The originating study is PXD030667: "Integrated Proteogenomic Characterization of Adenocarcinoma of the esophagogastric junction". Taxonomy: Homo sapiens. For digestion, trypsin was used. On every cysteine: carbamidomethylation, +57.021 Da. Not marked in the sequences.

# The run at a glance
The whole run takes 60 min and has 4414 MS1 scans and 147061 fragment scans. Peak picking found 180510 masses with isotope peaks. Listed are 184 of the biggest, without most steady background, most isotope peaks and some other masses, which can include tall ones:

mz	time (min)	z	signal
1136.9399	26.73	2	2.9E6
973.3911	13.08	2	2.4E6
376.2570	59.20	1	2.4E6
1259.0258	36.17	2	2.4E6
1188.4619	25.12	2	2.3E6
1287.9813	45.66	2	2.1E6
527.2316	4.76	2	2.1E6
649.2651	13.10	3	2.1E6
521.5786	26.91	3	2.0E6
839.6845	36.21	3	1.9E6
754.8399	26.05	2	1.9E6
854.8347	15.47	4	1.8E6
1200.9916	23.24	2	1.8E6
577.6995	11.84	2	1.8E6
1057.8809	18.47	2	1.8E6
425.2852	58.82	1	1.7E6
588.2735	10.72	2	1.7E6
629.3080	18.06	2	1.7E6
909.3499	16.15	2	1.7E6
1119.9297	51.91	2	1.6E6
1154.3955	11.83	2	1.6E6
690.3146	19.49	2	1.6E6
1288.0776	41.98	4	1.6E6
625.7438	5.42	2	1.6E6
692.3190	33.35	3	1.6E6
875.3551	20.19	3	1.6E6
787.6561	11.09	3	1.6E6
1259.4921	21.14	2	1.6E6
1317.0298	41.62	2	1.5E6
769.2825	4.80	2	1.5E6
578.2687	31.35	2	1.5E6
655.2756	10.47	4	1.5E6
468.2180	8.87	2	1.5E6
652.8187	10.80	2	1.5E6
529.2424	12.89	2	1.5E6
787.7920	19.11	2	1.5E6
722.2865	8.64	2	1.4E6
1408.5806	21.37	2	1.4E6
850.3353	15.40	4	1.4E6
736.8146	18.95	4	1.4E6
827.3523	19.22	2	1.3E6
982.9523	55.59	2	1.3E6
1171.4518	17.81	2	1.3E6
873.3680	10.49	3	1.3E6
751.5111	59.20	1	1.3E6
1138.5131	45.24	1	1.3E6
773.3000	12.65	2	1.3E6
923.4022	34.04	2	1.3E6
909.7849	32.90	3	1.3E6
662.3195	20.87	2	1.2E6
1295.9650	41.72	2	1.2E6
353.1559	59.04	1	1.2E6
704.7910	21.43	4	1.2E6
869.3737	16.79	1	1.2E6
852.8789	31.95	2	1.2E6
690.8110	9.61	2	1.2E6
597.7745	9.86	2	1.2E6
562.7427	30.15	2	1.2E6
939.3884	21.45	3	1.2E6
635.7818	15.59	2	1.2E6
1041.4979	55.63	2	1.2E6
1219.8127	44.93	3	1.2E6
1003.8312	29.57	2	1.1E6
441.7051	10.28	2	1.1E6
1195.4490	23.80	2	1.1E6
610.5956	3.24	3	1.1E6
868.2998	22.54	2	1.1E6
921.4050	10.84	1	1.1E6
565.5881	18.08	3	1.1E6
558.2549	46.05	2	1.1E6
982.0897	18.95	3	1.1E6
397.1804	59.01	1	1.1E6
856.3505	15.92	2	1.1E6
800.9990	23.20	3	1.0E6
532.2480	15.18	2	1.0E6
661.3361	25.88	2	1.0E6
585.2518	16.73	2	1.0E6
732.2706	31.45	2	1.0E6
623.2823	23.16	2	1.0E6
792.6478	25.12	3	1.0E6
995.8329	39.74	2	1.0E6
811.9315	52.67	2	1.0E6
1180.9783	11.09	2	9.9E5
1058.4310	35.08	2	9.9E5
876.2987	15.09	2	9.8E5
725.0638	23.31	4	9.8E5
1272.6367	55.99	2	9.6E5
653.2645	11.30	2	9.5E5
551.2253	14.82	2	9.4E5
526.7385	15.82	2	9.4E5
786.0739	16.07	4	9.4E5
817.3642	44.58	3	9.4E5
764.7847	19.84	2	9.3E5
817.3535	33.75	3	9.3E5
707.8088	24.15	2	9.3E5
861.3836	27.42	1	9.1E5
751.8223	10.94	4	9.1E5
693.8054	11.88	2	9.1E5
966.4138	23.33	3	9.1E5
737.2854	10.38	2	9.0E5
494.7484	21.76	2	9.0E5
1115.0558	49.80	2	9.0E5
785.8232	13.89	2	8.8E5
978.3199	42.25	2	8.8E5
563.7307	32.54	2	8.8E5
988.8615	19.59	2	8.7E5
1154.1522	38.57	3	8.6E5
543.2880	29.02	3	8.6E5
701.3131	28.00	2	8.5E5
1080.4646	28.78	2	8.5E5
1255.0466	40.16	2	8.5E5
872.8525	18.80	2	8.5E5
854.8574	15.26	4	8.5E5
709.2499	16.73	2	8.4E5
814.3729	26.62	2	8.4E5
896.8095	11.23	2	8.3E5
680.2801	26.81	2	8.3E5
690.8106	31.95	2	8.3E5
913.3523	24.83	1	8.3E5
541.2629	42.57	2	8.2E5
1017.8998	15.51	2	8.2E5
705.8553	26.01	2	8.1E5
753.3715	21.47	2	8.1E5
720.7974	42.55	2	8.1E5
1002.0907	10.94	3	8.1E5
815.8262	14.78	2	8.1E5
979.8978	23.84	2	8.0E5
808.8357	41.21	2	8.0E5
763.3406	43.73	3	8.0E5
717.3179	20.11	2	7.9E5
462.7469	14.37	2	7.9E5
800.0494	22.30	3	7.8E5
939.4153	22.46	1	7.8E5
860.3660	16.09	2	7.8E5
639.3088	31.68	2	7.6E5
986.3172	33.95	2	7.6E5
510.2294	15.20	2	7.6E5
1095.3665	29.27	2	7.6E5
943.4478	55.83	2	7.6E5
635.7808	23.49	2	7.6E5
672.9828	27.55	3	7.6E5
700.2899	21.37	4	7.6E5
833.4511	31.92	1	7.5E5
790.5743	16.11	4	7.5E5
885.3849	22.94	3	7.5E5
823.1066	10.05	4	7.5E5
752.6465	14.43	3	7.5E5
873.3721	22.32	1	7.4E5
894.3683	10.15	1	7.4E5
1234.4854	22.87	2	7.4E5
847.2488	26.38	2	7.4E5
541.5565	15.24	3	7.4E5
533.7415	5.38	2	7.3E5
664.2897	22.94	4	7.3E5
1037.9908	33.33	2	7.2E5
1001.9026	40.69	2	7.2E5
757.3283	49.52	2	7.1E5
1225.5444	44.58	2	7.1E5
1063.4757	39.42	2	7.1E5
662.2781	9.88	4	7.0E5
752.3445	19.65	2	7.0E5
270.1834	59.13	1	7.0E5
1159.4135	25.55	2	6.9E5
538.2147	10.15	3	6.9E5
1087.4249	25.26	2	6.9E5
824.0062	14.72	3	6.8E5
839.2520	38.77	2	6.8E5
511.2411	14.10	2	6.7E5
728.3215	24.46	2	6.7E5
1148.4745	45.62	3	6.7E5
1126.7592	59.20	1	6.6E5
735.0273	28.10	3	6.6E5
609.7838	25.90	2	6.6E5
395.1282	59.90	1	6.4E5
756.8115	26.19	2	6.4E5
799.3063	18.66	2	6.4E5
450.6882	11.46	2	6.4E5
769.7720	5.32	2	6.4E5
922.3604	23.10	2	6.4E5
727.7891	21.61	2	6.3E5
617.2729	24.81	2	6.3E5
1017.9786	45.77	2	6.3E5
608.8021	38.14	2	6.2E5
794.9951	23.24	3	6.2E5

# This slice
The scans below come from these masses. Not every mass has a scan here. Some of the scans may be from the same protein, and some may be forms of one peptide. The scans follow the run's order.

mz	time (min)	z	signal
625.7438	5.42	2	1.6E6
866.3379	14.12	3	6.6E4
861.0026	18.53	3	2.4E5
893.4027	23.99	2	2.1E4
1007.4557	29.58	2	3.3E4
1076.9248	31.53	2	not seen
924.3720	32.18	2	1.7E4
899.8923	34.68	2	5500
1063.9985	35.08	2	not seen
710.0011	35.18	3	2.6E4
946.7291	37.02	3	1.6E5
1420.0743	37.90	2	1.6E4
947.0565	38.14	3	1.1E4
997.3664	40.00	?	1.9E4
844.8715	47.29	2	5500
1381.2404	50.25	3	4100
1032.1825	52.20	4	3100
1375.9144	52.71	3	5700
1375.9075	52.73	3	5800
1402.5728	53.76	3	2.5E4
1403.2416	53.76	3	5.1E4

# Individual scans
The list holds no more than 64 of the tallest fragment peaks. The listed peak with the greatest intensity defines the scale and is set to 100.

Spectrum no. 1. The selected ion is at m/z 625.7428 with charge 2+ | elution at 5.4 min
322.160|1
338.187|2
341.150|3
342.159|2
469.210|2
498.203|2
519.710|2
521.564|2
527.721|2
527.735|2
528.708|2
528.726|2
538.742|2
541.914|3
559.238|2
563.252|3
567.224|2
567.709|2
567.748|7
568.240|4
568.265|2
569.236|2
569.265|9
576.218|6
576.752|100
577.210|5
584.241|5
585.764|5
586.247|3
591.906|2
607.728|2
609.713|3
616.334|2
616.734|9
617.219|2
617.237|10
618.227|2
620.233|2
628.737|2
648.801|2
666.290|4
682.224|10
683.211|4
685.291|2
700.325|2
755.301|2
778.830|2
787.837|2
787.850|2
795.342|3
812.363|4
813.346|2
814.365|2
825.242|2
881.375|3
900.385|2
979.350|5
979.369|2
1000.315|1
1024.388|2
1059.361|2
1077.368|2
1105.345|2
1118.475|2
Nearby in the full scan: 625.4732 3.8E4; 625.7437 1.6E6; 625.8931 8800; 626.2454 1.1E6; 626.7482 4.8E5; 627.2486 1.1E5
Candidate peptides:
#1 RDS[Phospho]QDGSSYR (0.99)
From: LIM and SH3 domain protein 1 (LASP1, Q14847)
Explained peaks:
576.752	prec-H3PO4++
682.224	b5
617.237	prec-NH3++
616.734	prec-H2O++
569.265	y5
584.241	b5-H3PO4
979.350	y8
812.363	y7
666.290	y6-H2O
795.342	y7-NH3
881.375	y8-H3PO4
338.187	y2
469.210	b4-H3PO4
1059.361	b9-NH3
1077.368	y9-NH3

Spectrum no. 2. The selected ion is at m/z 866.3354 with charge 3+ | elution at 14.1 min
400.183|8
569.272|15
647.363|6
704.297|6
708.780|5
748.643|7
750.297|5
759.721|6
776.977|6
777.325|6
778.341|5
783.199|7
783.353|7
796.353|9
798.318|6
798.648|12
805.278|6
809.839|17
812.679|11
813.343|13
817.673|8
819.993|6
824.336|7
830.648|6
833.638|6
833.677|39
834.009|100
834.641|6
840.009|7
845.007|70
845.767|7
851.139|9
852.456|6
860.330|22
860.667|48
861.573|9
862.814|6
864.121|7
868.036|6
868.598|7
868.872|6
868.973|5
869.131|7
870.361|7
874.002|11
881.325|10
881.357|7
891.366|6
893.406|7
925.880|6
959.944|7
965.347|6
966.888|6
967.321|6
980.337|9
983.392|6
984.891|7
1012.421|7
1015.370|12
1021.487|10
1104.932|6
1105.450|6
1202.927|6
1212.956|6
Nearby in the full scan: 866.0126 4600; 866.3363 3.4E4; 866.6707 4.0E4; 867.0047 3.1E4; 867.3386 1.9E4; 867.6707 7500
Candidate peptides:
#1 M[Oxidation]GPSGGEGM[Oxidation]EPERRDS[Phospho]QDGSSYR (0.80)
From: LIM and SH3 domain protein 1 (LASP1, Q14847), if the peptide is right
Explained peaks:
834.009	prec-H3PO4+++ iso1
845.007	prec-CH4SO+++
860.667	prec-NH3+++
833.677	prec-H3PO4+++
860.330	prec-H2O+++
809.839	b15++
569.272	y5
798.648	y21+++ iso1
881.357	y14++
983.392	y16++
965.347	b10
1104.932	y19++
1202.927	b22-H2O++
798.318	y21+++

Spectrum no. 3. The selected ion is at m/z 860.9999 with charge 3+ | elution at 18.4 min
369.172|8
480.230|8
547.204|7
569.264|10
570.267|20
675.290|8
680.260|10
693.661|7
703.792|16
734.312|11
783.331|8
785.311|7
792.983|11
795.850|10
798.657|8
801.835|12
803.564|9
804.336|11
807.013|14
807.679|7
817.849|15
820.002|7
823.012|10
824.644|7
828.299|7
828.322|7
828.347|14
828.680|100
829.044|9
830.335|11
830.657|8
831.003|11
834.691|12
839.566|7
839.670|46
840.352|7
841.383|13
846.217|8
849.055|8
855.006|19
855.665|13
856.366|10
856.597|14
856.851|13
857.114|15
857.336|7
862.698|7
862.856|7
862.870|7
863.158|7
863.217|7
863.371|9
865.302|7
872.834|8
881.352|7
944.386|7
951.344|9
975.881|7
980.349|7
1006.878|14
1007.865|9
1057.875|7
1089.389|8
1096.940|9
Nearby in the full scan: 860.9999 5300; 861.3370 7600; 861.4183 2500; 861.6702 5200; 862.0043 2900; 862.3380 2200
Candidate peptides:
#1 M[Oxidation]GPSGGEGMEPERRDS[Phospho]QDGSSYR (0.40)
#2 MGPSGGEGM[Oxidation]EPERRDS[Phospho]QDGSSYR (0.15)
Localization is not certain.
From: LIM and SH3 domain protein 1 (LASP1, Q14847), if the peptide is right
Explained peaks, taking the likeliest candidate:
839.670	prec-CH4SO+++
855.006	prec-H2O+++
703.792	y11++
1006.878	b18++
828.347	prec-H3PO4+++
801.835	b15++
792.983	y21+++
569.264	y5
1096.940	y19++
872.834	y14-NH3++
881.352	y14++

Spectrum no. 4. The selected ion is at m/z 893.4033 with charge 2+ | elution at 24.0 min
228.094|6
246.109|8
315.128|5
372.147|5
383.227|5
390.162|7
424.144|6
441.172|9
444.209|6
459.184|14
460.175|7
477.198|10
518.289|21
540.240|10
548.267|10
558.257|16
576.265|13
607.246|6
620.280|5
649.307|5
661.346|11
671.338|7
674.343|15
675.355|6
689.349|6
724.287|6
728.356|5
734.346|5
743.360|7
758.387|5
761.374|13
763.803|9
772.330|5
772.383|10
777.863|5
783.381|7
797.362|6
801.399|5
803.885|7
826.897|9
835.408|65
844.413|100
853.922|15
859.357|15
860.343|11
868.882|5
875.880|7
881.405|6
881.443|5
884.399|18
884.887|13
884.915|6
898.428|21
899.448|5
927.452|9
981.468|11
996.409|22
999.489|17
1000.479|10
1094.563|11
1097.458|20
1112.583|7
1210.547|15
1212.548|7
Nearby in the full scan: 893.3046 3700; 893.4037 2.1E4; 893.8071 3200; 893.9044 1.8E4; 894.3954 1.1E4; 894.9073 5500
Candidate peptides:
#1 SSGSASVLTHSSS[Phospho]GNSLK (0.60)
#2 SSGSASVLTHSSSGNS[Phospho]LK (0.20)
#3 SSGSASVLTHSS[Phospho]SGNSLK (0.15)
Localization is not certain.
From: Oxysterol-binding protein-related protein 9 (OSBPL9, Q96SU4)
Explained peaks, taking the likeliest candidate:
844.413	prec-H3PO4++
996.409	y9
518.289	y5
898.428	y9-H3PO4
1097.458	y10
884.399	prec-H2O++
999.489	y10-H3PO4
558.257	b7-H2O
674.343	y7-H3PO4
859.357	y8
1210.547	y11
459.184	b6-H2O
576.265	b7
761.374	y8-H3PO4
884.887	prec-NH3++
772.383	b9-H2O
540.240	y10-H2O++
548.267	a7
477.198	b6
927.452	b10
763.803	b16++
246.109	int. SAS
671.338	b8-H2O
1112.583	y11-H3PO4
390.162	b5
797.362	y16-H2O++
689.349	b8
372.147	b5-H2O
777.863	y15++
734.346	y14++
772.330	y7

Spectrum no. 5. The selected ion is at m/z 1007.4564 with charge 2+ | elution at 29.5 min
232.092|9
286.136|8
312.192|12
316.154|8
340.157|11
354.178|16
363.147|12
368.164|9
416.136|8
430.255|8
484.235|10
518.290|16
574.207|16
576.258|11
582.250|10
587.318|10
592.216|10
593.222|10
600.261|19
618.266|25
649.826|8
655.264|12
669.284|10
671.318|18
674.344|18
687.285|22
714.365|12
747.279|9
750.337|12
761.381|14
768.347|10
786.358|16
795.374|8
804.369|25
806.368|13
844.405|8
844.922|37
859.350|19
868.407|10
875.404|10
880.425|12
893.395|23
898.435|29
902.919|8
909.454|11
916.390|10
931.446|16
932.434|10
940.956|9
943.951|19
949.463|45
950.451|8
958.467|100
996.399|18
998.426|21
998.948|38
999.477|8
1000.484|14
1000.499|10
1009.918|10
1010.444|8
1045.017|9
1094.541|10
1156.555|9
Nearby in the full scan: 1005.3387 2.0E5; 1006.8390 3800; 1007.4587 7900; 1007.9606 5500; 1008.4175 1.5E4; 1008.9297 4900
Candidate peptides:
#1 IDSSGSASVLTHSSS[Phospho]GNSLK (0.80)
#2 IDSSGSASVLTHSS[Phospho]SGNSLK (0.10)
#3 IDSSGSASVLTHSSSGNS[Phospho]LK (0.05)
Localization is not certain.
From: Oxysterol-binding protein-related protein 9 (OSBPL9, Q96SU4)
Explained peaks, taking the likeliest candidate:
958.467	prec-H3PO4++
998.948	prec-NH3++
898.435	y9-H3PO4
804.369	b9
618.266	b7
893.395	y18++
687.285	b8-H2O
600.261	b7-H2O
859.350	y8
674.344	y7-H3PO4
996.399	y9
518.290	y5
786.358	b9-H2O
761.381	y8-H3PO4
806.368	y16++
1000.499	b11-H2O
587.318	y6-H3PO4
232.092	int. SSG
649.826	y13-H3PO4++
999.477	y10-H3PO4
844.405	y18-H3PO4++
316.154	b3

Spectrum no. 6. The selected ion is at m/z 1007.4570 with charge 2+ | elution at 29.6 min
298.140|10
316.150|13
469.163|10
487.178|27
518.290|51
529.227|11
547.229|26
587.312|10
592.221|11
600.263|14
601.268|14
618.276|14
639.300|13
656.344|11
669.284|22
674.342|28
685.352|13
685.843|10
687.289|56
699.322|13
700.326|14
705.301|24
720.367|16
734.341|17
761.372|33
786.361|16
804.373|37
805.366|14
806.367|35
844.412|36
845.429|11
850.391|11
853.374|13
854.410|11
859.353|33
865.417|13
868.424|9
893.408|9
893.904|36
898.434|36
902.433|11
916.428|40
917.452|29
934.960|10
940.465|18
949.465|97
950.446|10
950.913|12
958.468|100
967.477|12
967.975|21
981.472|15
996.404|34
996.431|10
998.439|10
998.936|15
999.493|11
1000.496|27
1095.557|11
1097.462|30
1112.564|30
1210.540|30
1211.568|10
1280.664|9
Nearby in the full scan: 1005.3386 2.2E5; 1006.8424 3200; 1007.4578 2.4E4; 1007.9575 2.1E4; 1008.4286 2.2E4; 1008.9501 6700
Candidate peptides:
#1 IDSSGSASVLTHSSS[Phospho]GNSLK (0.65)
#2 IDSSGSASVLTHS[Phospho]SSGNSLK (0.10)
#3 IDSSGSASVLTHSSSGNS[Phospho]LK (0.10)
#4 IDSSGSASVLTHSS[Phospho]SGNSLK (0.10)
Localization is not certain.
From: Oxysterol-binding protein-related protein 9 (OSBPL9, Q96SU4)
Explained peaks, taking the likeliest candidate:
958.468	prec-H3PO4++
687.289	b8-H2O
518.290	y5
804.373	b9
844.412	y18-H3PO4++
898.434	y9-H3PO4
806.367	y16++
996.404	y9
859.353	y8
761.372	y8-H3PO4
1112.564	y11-H3PO4
1210.540	y11
1097.462	y10
917.452	b10
674.342	y7-H3PO4
1000.496	b11-H2O
547.229	b6
705.301	b8
734.341	y14++
786.361	b9-H2O
998.936	prec-NH3++
618.276	b7
600.263	b7-H2O
685.352	y14-H3PO4++
316.150	b3
950.913	y19++
529.227	b6-H2O
999.493	y10-H3PO4
587.312	y6-H3PO4
998.439	prec-H2O++
298.140	b3-H2O
893.408	y18++

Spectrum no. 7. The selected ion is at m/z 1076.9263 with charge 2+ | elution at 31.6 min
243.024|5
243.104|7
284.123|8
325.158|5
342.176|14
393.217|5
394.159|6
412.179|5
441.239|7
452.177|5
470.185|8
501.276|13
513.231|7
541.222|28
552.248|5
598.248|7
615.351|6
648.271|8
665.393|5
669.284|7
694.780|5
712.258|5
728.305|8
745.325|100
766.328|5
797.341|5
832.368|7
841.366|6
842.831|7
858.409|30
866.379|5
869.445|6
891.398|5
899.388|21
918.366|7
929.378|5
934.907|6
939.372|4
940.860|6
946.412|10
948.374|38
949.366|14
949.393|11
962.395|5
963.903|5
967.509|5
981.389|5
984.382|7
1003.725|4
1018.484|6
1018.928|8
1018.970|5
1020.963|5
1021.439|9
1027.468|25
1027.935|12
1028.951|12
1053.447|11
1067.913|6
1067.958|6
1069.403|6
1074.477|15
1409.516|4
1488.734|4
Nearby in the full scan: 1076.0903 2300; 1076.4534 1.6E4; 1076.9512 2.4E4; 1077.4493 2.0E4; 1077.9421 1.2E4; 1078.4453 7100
Candidate peptides:
#1 ADAPDAGAQS[Phospho]DSELPSYHQN (0.95)
From: Golgi-specific brefeldin A-resistance guanine nucleotide exchange factor 1 (GBF1, Q92538)
Explained peaks:
745.325	y6
948.374	y17++
858.409	y7
541.222	b6
899.388	y17-H3PO4++
1074.477	y9
1027.935	prec-H3PO4++
470.185	b5
648.271	y5
284.123	int. DAP
728.305	y6-NH3
513.231	a6
669.284	b8
598.248	b7
1067.913	prec-H2O++
934.907	y18-H3PO4++
981.389	b11-H3PO4
452.177	b5-H2O
797.341	b9
412.179	int. PDAGA
939.372	y17-H2O++

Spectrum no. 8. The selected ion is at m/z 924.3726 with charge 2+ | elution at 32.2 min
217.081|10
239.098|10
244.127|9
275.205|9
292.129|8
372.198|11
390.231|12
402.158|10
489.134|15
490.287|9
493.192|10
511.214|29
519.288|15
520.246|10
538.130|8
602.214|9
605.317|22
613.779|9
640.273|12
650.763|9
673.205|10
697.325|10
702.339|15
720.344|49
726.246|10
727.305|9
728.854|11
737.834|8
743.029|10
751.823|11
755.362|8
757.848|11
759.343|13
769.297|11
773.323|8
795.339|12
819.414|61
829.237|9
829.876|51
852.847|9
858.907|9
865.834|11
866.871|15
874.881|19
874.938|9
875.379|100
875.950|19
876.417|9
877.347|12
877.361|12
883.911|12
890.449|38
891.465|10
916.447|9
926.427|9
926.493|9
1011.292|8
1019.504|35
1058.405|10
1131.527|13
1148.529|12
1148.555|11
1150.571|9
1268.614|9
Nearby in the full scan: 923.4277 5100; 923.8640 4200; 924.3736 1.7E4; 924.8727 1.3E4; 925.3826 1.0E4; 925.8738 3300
Candidate peptides:
#1 S[Phospho]GCSDLEEAVDSGADKK (0.60)
#2 SGCS[Phospho]DLEEAVDSGADKK (0.40)
Localization is not certain.
From: Golgi-specific brefeldin A-resistance guanine nucleotide exchange factor 1 (GBF1, Q92538)
Explained peaks, taking the likeliest candidate:
875.379	prec-H3PO4++
819.414	y8
720.344	y7
890.449	y9
1019.504	y10
605.317	y6
489.134	b5-H3PO4
702.339	y7-H2O
390.231	y3
1148.529	y11
829.237	b7
602.214	b6-H3PO4
244.127	int. DK
275.205	y2
1011.292	b9-H2O

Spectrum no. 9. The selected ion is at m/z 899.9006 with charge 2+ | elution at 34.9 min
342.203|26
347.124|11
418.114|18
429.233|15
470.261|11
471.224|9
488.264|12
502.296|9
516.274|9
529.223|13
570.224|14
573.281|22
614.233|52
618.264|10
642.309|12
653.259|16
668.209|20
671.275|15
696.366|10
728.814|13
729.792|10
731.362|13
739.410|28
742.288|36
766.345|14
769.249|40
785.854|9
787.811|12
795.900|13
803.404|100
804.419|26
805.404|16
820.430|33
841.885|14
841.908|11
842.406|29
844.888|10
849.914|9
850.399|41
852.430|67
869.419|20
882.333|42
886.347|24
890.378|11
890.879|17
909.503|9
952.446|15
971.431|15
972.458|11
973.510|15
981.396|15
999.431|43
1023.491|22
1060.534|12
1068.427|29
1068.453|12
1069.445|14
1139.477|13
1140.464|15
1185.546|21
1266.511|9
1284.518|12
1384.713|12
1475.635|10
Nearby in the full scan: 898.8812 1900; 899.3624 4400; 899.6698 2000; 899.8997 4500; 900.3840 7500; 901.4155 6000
Candidate peptides:
#1 LIDSSGSASVLTHSS[Phospho]SGN (0.40)
#2 LIDSSGSASVLTHSSS[Phospho]GN (0.35)
#3 LIDSSGSASVLTHS[Phospho]SSGN (0.20)
Localization is not certain.
From: Oxysterol-binding protein-related protein 9 (OSBPL9, Q96SU4)
Explained peaks, taking the likeliest candidate:
882.333	y8
769.249	y7
1068.427	y10
342.203	b3
573.281	b6
1185.546	y13-H3PO4
668.209	y6
890.879	prec-H2O++
981.396	y9
429.233	b4
671.275	y7-H3PO4
570.224	y6-H3PO4
1139.477	y11
731.362	b8
642.309	b7-H2O
1266.511	y13-NH3
516.274	b5

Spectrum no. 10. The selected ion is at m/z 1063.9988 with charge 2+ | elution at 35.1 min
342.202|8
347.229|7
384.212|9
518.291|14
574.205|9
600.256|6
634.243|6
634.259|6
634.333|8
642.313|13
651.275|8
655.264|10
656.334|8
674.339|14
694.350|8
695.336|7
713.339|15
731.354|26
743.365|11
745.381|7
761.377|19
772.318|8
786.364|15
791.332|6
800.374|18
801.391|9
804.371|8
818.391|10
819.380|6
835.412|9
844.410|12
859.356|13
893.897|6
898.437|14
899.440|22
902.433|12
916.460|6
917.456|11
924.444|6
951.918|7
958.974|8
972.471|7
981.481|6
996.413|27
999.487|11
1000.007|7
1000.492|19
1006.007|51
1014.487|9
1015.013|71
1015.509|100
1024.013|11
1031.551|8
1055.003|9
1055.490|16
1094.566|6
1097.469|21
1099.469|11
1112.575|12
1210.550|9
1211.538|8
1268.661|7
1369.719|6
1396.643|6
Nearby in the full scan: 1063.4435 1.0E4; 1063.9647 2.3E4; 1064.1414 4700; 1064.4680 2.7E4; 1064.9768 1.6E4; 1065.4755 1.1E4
Candidate peptides:
#1 LIDSSGSASVLTHSSS[Phospho]GNSLK (0.75)
#2 LIDSSGSASVLTHSS[Phospho]SGNSLK (0.15)
Localization is not certain.
From: Oxysterol-binding protein-related protein 9 (OSBPL9, Q96SU4)
Explained peaks, taking the likeliest candidate:
1015.509	prec-H3PO4++ iso1
1015.013	prec-H3PO4++
996.413	y9
731.354	b8
899.440	b10-H2O
1097.469	y10
761.377	y8-H3PO4
800.374	b9-H2O
1055.490	prec-NH3++
713.339	b8-H2O
898.437	y9-H3PO4
518.291	y5
674.339	y7-H3PO4
859.356	y8
642.313	b7-H2O
844.410	y18-H3PO4++
1112.575	y11-H3PO4
999.487	y10-H3PO4
917.456	b10
818.391	b9
1210.550	y11
1055.003	prec-H2O++
342.202	b3
772.318	y7
1268.661	b13
347.229	y3
1396.643	y13
1369.719	y14-H3PO4

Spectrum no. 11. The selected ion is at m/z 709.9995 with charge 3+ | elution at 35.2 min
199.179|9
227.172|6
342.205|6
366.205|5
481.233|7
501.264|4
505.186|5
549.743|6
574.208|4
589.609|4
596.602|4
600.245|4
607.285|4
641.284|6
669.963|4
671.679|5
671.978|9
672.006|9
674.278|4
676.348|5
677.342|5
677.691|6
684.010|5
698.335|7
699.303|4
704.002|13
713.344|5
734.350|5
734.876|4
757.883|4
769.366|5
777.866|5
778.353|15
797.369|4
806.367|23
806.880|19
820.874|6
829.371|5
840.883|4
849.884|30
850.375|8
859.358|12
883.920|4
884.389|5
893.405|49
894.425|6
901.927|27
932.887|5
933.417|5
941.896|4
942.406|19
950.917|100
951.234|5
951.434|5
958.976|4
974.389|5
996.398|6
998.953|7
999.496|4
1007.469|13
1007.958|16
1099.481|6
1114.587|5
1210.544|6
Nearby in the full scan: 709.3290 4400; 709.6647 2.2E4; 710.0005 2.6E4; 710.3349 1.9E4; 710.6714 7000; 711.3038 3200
Candidate peptides:
#1 LIDSSGSASVLTHSSS[Phospho]GNSLK picked at isotope +1 (0.30)
#2 LIDSSGSASVLTHSS[Phospho]SGNSLK picked at isotope +1 (0.30)
#3 LIDSSGSASVLTHS[Phospho]SSGNSLK picked at isotope +1 (0.20)
#4 LIDSSGSASVLTHSSSGNS[Phospho]LK picked at isotope +1 (0.15)
Localization is not certain.
From: Oxysterol-binding protein-related protein 9 (OSBPL9, Q96SU4)
Explained peaks, taking the likeliest candidate:
950.917	y19++
893.405	y18++
849.884	y17++
901.927	y19-H3PO4++
806.367	y16++
942.406	y19-NH3++
704.002	prec-NH3+++
1007.469	y20++
859.358	y8
199.179	a2
671.978	y20+++
998.953	y20-NH3++
1210.544	y11
227.172	b2
342.205	b3
996.398	y9
777.866	y15++
734.350	y14++
884.389	y18-H2O++
713.344	b8-H2O
840.883	y17-H2O++
999.496	y10-H3PO4
501.264	y5-NH3
941.896	y19-H2O++
797.369	y16-H2O++

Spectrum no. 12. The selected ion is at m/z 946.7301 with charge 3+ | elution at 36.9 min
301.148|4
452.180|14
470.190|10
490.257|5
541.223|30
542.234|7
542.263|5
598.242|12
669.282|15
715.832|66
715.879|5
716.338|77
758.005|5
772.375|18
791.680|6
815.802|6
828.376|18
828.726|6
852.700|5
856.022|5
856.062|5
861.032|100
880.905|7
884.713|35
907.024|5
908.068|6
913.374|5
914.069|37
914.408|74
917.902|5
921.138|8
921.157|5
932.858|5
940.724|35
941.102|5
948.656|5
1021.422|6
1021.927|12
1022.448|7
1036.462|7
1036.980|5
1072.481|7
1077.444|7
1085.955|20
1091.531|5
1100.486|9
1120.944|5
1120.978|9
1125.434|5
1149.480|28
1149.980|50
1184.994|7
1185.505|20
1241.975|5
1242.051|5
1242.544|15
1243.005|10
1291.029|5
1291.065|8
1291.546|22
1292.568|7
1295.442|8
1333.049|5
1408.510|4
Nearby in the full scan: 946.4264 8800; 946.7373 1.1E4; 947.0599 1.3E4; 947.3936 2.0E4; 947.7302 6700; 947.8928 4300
Against scan 7, this peptide measures about 685.33 Da heavier. The peaks in common include scan 7's b5, b6, b7 and b8. Shifted by that mass, divided by the ion's charge: that scan's y17++ to 1291.029 (y23++ here).
Candidate peptides:
#1 ADAPDAGAQS[Phospho]DSELPSYHQNDVSLDR (0.65)
#2 ADAPDAGAQSDS[Phospho]ELPSYHQNDVSLDR (0.25)
Localization is not certain.
From: Golgi-specific brefeldin A-resistance guanine nucleotide exchange factor 1 (GBF1, Q92538)
Explained peaks, taking the likeliest candidate:
861.032	y23+++
716.338	y12++ iso1
914.408	prec-H3PO4+++ iso1
715.832	y12++
1149.980	y20++ iso1
914.069	prec-H3PO4+++
940.724	prec-H2O+++
884.713	y24+++
541.223	b6
1149.480	y20++
828.376	y14-NH3++
772.375	y13++
1242.544	y22++
669.282	b8
452.180	b5-H2O
598.242	b7
1021.927	y17++ iso1
470.190	b5
1120.978	y19++
1100.486	y20-H3PO4++
1295.442	b13
1036.462	y18-H3PO4++
1184.994	y21++
1021.422	y17++
542.263	y9++
1291.029	y23++
1125.434	b21++
1242.051	y23-H3PO4++
490.257	y4
1408.510	b14

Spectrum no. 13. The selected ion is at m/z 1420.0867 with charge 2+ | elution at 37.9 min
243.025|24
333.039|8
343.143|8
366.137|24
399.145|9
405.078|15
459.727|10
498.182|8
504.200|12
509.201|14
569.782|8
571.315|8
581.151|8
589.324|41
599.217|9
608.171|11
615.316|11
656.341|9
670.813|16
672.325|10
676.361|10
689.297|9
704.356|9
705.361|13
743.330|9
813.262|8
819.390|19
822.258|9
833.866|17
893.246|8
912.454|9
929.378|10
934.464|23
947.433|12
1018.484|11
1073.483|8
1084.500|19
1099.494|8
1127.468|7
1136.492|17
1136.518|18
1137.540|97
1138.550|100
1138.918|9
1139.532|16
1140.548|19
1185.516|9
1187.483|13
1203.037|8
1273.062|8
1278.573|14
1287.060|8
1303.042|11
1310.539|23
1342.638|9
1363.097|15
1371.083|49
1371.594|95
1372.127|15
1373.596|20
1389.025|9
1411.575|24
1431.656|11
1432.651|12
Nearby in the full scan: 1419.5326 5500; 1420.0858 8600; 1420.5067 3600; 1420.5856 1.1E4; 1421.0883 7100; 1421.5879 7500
Candidate peptides:
#1 ADAPDAGAQSDS[Phospho]ELPSYHQN[Deamidated]DVSLDR (0.75)
From: Golgi-specific brefeldin A-resistance guanine nucleotide exchange factor 1 (GBF1, Q92538), if the peptide is right
Explained peaks:
1371.594	prec-H3PO4++ iso1
1371.083	prec-H3PO4++
589.324	y5
1411.575	prec-NH3++
1310.539	b14-H3PO4
1084.500	y9
819.390	y7
1136.518	y21-H3PO4++
1432.651	y12 iso1
947.433	y8
1431.656	y12
1185.516	y21++
704.356	y6
571.315	y5-H2O

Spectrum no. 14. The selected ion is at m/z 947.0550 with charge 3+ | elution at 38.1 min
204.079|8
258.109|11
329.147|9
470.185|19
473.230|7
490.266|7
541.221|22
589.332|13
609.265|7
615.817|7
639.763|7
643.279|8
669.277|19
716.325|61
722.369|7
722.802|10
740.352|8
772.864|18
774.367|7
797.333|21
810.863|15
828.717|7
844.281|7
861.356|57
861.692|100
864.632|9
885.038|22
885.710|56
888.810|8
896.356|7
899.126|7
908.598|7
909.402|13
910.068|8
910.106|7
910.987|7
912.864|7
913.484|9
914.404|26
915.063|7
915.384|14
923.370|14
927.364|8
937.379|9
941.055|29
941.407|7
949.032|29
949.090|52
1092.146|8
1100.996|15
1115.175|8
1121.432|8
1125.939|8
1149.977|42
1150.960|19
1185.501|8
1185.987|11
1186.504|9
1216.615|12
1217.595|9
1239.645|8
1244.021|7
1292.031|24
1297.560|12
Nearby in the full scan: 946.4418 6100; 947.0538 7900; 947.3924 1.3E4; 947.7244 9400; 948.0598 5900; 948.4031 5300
Candidate peptides:
#1 ADAPDAGAQSDSELPS[Phospho]YHQN[Deamidated]DVSLDR (0.40)
#2 ADAPDAGAQSDSELPS[Phospho]YHQ[Deamidated]NDVSLDR (0.15)
From: Golgi-specific brefeldin A-resistance guanine nucleotide exchange factor 1 (GBF1, Q92538), if the peptide is right
Explained peaks, taking the likeliest candidate:
861.692	y23+++ iso1
861.356	y23+++
1149.977	y20++
941.055	prec-H2O+++
914.404	prec-H3PO4+++
541.221	b6
885.038	y24+++
797.333	b9
470.185	b5
669.277	b8
1100.996	y20-H3PO4++
589.332	y5
258.109	b3
1185.501	y21++
1125.939	b21++
473.230	y4-NH3
490.266	y4

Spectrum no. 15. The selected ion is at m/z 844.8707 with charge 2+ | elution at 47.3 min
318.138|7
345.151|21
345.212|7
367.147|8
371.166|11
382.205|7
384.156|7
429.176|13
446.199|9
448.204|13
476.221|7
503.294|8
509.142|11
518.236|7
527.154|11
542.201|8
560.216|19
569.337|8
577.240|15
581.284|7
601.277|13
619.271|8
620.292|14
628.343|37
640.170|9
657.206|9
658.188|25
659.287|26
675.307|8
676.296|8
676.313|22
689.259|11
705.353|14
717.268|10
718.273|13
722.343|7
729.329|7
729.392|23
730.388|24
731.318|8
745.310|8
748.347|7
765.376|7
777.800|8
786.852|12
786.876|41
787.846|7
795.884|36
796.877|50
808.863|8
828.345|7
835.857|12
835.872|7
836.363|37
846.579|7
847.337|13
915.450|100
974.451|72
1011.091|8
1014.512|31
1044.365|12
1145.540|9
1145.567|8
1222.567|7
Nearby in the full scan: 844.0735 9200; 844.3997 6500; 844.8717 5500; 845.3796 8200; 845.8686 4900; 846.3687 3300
Candidate peptides:
#1 QS[Phospho]FTMVADTPENLR (0.70)
#2 QSFT[Phospho]MVADTPENLR (0.20)
Localization is not certain.
From: LIM and SH3 domain protein 1 (LASP1, Q14847)
Explained peaks, taking the likeliest candidate:
915.450	y8
628.343	y5
836.363	prec-NH3++
795.884	prec-H3PO4++
729.392	y6
676.313	b6-H3PO4
577.240	b5-H3PO4
527.154	b4-NH3
657.206	b5-H2O
1145.567	y10
835.872	prec-H2O++

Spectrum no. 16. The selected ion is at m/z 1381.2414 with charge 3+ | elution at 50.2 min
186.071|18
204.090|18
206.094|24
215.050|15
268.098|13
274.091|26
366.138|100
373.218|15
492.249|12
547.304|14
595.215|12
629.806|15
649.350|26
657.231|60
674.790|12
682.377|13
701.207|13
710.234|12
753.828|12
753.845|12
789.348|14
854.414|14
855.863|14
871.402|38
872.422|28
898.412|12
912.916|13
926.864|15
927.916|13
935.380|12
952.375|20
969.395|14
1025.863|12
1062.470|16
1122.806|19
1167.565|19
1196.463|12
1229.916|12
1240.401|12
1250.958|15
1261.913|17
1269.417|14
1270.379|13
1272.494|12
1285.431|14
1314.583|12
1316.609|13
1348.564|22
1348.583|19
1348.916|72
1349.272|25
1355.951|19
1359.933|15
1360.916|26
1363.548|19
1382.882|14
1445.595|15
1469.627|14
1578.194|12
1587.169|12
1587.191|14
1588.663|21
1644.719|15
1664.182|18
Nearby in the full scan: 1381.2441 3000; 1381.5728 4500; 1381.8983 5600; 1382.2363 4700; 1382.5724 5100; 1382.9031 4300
Candidate peptides:
#1 S[Phospho]QSASVESIPEVLEECTSPADHSDSASVHDM[Oxidation]DYVNPR (0.50)
From: Golgi-specific brefeldin A-resistance guanine nucleotide exchange factor 1 (GBF1, Q92538), if the peptide is right
Explained peaks:
871.402	b9-H3PO4
1348.564	b26-H3PO4++
952.375	b9-NH3
1348.583	y11
1644.719	y15-CH4SO
969.395	b9
1587.169	y28++
753.828	y13++
674.790	y11++
1578.194	y28-H2O++

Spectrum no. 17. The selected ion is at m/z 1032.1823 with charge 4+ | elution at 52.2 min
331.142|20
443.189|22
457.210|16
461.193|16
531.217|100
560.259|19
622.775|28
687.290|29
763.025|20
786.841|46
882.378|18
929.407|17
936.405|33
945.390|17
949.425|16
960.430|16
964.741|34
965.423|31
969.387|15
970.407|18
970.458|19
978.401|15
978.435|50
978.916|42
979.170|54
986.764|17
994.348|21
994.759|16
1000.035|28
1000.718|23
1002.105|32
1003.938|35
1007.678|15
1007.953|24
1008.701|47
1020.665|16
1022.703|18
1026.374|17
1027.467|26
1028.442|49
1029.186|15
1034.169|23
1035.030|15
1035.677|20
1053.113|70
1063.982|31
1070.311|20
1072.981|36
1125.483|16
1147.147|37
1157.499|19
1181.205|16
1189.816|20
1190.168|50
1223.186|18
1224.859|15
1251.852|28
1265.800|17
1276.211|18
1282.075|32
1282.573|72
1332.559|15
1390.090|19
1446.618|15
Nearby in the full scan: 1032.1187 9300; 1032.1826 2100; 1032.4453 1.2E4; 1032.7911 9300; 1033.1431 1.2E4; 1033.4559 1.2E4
Candidate peptides:
#1 SQSASVESIPEVLEECTSPADHSDSASVHDMDY[Phospho]VNPR (0.45)
From: Golgi-specific brefeldin A-resistance guanine nucleotide exchange factor 1 (GBF1, Q92538), if the peptide is right
Explained peaks:
443.189	b5-H2O
560.259	b6
461.193	b5
1007.678	prec-H3PO4++++

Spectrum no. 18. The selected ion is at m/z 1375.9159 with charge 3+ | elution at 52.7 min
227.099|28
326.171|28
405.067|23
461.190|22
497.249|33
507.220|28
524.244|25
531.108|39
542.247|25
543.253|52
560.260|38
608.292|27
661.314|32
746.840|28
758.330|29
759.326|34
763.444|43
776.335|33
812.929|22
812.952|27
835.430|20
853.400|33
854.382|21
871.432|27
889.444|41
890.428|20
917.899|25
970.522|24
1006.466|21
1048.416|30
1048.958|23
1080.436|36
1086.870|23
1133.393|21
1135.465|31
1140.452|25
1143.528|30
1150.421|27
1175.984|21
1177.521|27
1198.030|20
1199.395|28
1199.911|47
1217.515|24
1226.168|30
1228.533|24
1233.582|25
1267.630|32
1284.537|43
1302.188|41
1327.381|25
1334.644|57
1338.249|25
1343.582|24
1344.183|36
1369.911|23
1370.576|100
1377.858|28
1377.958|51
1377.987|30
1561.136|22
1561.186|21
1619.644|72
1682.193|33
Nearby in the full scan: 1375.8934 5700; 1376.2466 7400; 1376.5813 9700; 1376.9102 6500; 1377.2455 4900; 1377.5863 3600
Candidate peptides:
#1 SQSASVESIPEVLEECTSPADHSDSASVHDMDY[Phospho]VNPR (0.20)
#2 SQSASVESIPEVLEECTSPADHSDSAS[Phospho]VHDMDYVNPR (0.15)
#3 SQSASVESIPEVLEECTSPADHSDS[Phospho]ASVHDMDYVNPR (0.10)
#4 SQSASVESIPEVLEECTSPADHS[Phospho]DSASVHDMDYVNPR (0.05)
Localization is not certain.
From: Golgi-specific brefeldin A-resistance guanine nucleotide exchange factor 1 (GBF1, Q92538), if the peptide is right
Explained peaks, taking the likeliest candidate:
889.444	b9
560.260	b6
759.326	b8-NH3
776.335	b8
1048.416	y18++
758.330	b8-H2O
1177.521	b22++
871.432	b9-H2O
542.247	b6-H2O
1140.452	y20++
1369.911	prec-H2O+++

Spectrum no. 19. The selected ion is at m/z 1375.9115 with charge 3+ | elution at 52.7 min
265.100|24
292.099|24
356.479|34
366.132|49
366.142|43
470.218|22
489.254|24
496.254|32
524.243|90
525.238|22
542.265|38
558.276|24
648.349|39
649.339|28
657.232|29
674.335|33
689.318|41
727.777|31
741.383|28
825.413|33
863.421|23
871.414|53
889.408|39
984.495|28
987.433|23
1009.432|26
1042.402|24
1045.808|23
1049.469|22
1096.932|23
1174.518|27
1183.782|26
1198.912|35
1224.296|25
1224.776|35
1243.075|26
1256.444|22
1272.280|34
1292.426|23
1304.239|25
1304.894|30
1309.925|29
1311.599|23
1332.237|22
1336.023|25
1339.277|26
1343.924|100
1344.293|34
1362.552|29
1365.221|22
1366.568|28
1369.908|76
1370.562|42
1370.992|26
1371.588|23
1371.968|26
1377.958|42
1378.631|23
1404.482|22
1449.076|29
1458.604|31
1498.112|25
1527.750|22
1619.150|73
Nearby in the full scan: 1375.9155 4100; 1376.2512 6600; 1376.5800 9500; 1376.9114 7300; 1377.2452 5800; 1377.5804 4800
Candidate peptides:
#1 SQSASVESIPEVLEECTSPADHSDSAS[Phospho]VHDMDYVNPR (0.30)
#2 SQSASVESIPEVLEECTSPADHSDS[Phospho]ASVHDMDYVNPR (0.15)
#3 SQSASVESIPEVLEECTSPADHS[Phospho]DSASVHDMDYVNPR (0.15)
Localization is not certain.
From: Golgi-specific brefeldin A-resistance guanine nucleotide exchange factor 1 (GBF1, Q92538), if the peptide is right
Explained peaks, taking the likeliest candidate:
1369.908	prec-H2O+++
1619.150	y28++
871.414	b9-H2O
689.318	b7
648.349	y5
889.408	b9
542.265	b6-H2O
1009.432	y8
1096.932	y19++

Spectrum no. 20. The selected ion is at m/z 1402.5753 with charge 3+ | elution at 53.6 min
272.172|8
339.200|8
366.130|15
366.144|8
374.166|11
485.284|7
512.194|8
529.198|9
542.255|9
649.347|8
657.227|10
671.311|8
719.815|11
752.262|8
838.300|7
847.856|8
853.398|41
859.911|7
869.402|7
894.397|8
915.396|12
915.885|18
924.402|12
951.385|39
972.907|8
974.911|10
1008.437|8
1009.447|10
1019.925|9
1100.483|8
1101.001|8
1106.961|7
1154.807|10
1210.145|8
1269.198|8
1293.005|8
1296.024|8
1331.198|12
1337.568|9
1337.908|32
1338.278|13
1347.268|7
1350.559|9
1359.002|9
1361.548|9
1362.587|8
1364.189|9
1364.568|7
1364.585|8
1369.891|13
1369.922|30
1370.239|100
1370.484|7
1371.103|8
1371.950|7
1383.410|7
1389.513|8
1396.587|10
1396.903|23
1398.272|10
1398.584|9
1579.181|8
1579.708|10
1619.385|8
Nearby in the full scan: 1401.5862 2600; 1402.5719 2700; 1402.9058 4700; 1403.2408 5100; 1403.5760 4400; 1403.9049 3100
Candidate peptides:
#1 S[Phospho]QSASVES[Phospho]IPEVLEECTSPADHSDSASVHDMDYVNPR (0.50)
#2 SQSAS[Phospho]VES[Phospho]IPEVLEECTSPADHSDSASVHDMDYVNPR (0.30)
#3 SQS[Phospho]ASVES[Phospho]IPEVLEECTSPADHSDSASVHDMDYVNPR (0.05)
Localization is not certain.
From: Golgi-specific brefeldin A-resistance guanine nucleotide exchange factor 1 (GBF1, Q92538)
Explained peaks, taking the likeliest candidate:
951.385	b9-H3PO4
1369.922	prec-H3PO4+++
1396.903	prec-NH3+++
915.396	y16++
374.166	int. QSAS
1009.447	y8
1396.587	prec-H2O+++
542.255	b6-H3PO4
972.907	y17++
1579.181	y28++
1008.437	y18++
752.262	b7-NH3
894.397	y7
272.172	y2
1100.483	y20++
671.311	b7-H3PO4
838.300	b8-H3PO4
485.284	y4

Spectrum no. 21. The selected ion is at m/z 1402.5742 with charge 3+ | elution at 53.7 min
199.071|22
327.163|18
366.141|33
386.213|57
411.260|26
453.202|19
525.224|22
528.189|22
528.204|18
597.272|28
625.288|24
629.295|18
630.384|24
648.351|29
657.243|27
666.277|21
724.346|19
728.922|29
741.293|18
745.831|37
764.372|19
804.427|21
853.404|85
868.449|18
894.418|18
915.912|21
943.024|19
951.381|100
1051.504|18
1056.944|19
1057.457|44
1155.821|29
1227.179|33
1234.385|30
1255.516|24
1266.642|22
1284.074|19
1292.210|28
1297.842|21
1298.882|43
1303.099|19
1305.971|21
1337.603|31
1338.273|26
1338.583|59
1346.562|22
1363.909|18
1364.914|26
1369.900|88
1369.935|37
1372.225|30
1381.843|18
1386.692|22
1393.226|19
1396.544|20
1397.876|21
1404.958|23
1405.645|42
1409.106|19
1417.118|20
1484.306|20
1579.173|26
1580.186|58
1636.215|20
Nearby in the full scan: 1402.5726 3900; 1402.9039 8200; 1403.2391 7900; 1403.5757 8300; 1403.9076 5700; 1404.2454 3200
Candidate peptides:
#1 S[Phospho]QSASVES[Phospho]IPEVLEECTSPADHSDSASVHDMDYVNPR (0.15)
#2 S[Phospho]QSAS[Phospho]VESIPEVLEECTSPADHSDSASVHDMDYVNPR (0.10)
#3 SQSAS[Phospho]VES[Phospho]IPEVLEECTSPADHSDSASVHDMDYVNPR (0.10)
#4 S[Phospho]QS[Phospho]ASVESIPEVLEECTSPADHSDSASVHDMDYVNPR (0.10)
Localization is not certain.
From: Golgi-specific brefeldin A-resistance guanine nucleotide exchange factor 1 (GBF1, Q92538), if the peptide is right
Explained peaks, taking the likeliest candidate:
951.381	b9-H3PO4
1369.900	prec-H3PO4+++
386.213	y3
745.831	y13++
648.351	y5
1579.173	y28++
1396.544	prec-H2O+++
1056.944	y19++
894.418	y7

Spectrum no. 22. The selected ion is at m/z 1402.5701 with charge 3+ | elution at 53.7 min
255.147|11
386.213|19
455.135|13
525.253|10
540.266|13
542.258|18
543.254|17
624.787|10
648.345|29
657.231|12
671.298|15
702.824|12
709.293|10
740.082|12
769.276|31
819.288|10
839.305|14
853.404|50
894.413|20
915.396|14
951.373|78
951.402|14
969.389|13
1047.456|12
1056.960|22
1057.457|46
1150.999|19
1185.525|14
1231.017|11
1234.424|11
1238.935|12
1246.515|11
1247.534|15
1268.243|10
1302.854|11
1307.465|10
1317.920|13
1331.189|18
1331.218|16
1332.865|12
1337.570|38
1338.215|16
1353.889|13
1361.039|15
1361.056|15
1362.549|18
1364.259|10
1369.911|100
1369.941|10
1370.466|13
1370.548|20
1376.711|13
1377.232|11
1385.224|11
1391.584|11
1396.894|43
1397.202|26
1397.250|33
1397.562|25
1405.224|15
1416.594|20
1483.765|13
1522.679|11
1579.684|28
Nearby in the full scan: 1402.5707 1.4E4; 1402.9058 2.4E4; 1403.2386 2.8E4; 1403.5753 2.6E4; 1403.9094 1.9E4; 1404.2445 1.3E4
Candidate peptides:
#1 S[Phospho]QSASVES[Phospho]IPEVLEECTSPADHSDSASVHDMDYVNPR (0.70)
#2 SQS[Phospho]ASVES[Phospho]IPEVLEECTSPADHSDSASVHDMDYVNPR (0.05)
#3 SQSAS[Phospho]VES[Phospho]IPEVLEECTSPADHSDSASVHDMDYVNPR (0.05)
Localization is not certain.
From: Golgi-specific brefeldin A-resistance guanine nucleotide exchange factor 1 (GBF1, Q92538)
Explained peaks, taking the likeliest candidate:
1369.911	prec-H3PO4+++
951.373	b9-H3PO4
1057.457	y19++ iso1
1396.894	prec-NH3+++
769.276	b7
648.345	y5
1056.960	y19++
894.413	y7
1416.594	y25++
386.213	y3
1150.999	y21++
542.258	b6-H3PO4
671.298	b7-H3PO4
915.396	y16++
255.147	y2-NH3
1231.017	y22++

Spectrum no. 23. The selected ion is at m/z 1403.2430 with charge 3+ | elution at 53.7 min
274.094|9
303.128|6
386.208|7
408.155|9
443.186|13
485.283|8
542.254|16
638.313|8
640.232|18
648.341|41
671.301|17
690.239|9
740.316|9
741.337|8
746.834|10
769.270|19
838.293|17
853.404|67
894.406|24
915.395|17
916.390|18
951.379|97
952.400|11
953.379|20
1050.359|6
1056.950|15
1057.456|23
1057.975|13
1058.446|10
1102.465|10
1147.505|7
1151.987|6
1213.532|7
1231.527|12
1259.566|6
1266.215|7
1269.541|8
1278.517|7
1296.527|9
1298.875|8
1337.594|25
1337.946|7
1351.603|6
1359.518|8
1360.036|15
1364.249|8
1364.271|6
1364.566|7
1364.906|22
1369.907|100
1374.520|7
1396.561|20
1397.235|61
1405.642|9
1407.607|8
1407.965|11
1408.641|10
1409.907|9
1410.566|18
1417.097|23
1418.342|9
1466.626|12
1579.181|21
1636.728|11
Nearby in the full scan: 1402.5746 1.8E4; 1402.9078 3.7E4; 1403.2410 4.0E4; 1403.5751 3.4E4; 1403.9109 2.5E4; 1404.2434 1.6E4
Candidate peptides:
#1 SQSAS[Phospho]VES[Phospho]IPEVLEECTSPADHSDSASVHDMDYVNPR picked at isotope +2 (0.45)
#2 S[Phospho]QSASVES[Phospho]IPEVLEECTSPADHSDSASVHDMDYVNPR picked at isotope +2 (0.40)
Localization is not certain.
From: Golgi-specific brefeldin A-resistance guanine nucleotide exchange factor 1 (GBF1, Q92538)
Explained peaks, taking the likeliest candidate:
1369.907	prec-H3PO4+++
951.379	b9-H3PO4
648.341	y5
894.406	y7
1057.456	y19++ iso1
1579.181	y28++
1396.561	prec-H2O+++
769.270	b7
640.232	b6
838.293	b8-H3PO4
671.301	b7-H3PO4
915.395	y16++
542.254	b6-H3PO4
1056.950	y19++
1360.036	y24++
443.186	b5-H3PO4
1407.607	y25-H2O++
485.283	y4
386.208	y3
1374.520	b12
303.128	b3

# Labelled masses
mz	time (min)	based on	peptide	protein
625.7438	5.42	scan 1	RDS[Phospho]QDGSSYR	LASP1
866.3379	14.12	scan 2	M[Oxidation]GPSGGEGM[Oxidation]EPERRDS[Phospho]QDGSSYR (uncertain)	LASP1, if the peptide is right
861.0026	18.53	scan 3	M[Oxidation]GPSGGEGMEPERRDS[Phospho]QDGSSYR (only a guess)	LASP1, if the peptide is right
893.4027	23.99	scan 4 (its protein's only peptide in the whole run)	SSGSASVLTHSSS[Phospho]GNSLK (site uncertain)	OSBPL9 (rests on one peptide)
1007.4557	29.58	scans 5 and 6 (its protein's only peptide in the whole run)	IDSSGSASVLTHSSS[Phospho]GNSLK (site uncertain)	OSBPL9 (rests on one peptide)
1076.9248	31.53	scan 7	ADAPDAGAQS[Phospho]DSELPSYHQN	GBF1
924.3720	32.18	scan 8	S[Phospho]GCSDLEEAVDSGADKK (site uncertain)	GBF1
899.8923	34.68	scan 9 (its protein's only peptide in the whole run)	LIDSSGSASVLTHSS[Phospho]SGN (site uncertain)	OSBPL9 (rests on one peptide)
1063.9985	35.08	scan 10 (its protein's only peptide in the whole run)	LIDSSGSASVLTHSSS[Phospho]GNSLK (site uncertain)	OSBPL9 (rests on one peptide)
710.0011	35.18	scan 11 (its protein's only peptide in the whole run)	LIDSSGSASVLTHSSS[Phospho]GNSLK picked at isotope +1 (site uncertain)	OSBPL9 (rests on one peptide)
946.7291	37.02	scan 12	ADAPDAGAQS[Phospho]DSELPSYHQNDVSLDR (site uncertain)	GBF1
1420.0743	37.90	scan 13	ADAPDAGAQSDS[Phospho]ELPSYHQN[Deamidated]DVSLDR (uncertain)	GBF1, if the peptide is right
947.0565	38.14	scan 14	ADAPDAGAQSDSELPS[Phospho]YHQN[Deamidated]DVSLDR (only a guess)	GBF1, if the peptide is right
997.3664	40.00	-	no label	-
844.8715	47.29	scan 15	QS[Phospho]FTMVADTPENLR (site uncertain)	LASP1
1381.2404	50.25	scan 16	S[Phospho]QSASVESIPEVLEECTSPADHSDSASVHDM[Oxidation]DYVNPR (only a guess)	GBF1, if the peptide is right
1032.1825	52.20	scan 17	SQSASVESIPEVLEECTSPADHSDSASVHDMDY[Phospho]VNPR (only a guess)	GBF1, if the peptide is right
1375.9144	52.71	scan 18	SQSASVESIPEVLEECTSPADHSDSASVHDMDY[Phospho]VNPR (only a guess)	GBF1, if the peptide is right
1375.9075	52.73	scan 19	SQSASVESIPEVLEECTSPADHSDSAS[Phospho]VHDMDYVNPR (only a guess)	GBF1, if the peptide is right
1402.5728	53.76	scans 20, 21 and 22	S[Phospho]QSASVES[Phospho]IPEVLEECTSPADHSDSASVHDMDYVNPR (site uncertain)	GBF1
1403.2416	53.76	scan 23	SQSAS[Phospho]VES[Phospho]IPEVLEECTSPADHSDSASVHDMDYVNPR picked at isotope +2 (site uncertain)	GBF1

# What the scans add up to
- Scans 1 and 15: 2 peptides of LIM and SH3 domain protein 1 (LASP1, Q14847). These scans cover residues 60-73 and 144-153 of its 261 residues. Scans 2 and 3 may belong here too.
- Scans 4, 5, 6, 9, 10 and 11: 4 peptides of Oxysterol-binding protein-related protein 9 (OSBPL9, Q96SU4). These scans cover residues 311-331 of its 736 residues.
- Scans 7, 8, 12, 20, 22 and 23: 4 peptides of Golgi-specific brefeldin A-resistance guanine nucleotide exchange factor 1 (GBF1, Q92538). These scans cover residues 346-382, 660-676 and 1290-1315 of its 1860 residues. Scans 13, 14, 16, 17, 18, 19 and 21 may belong here too.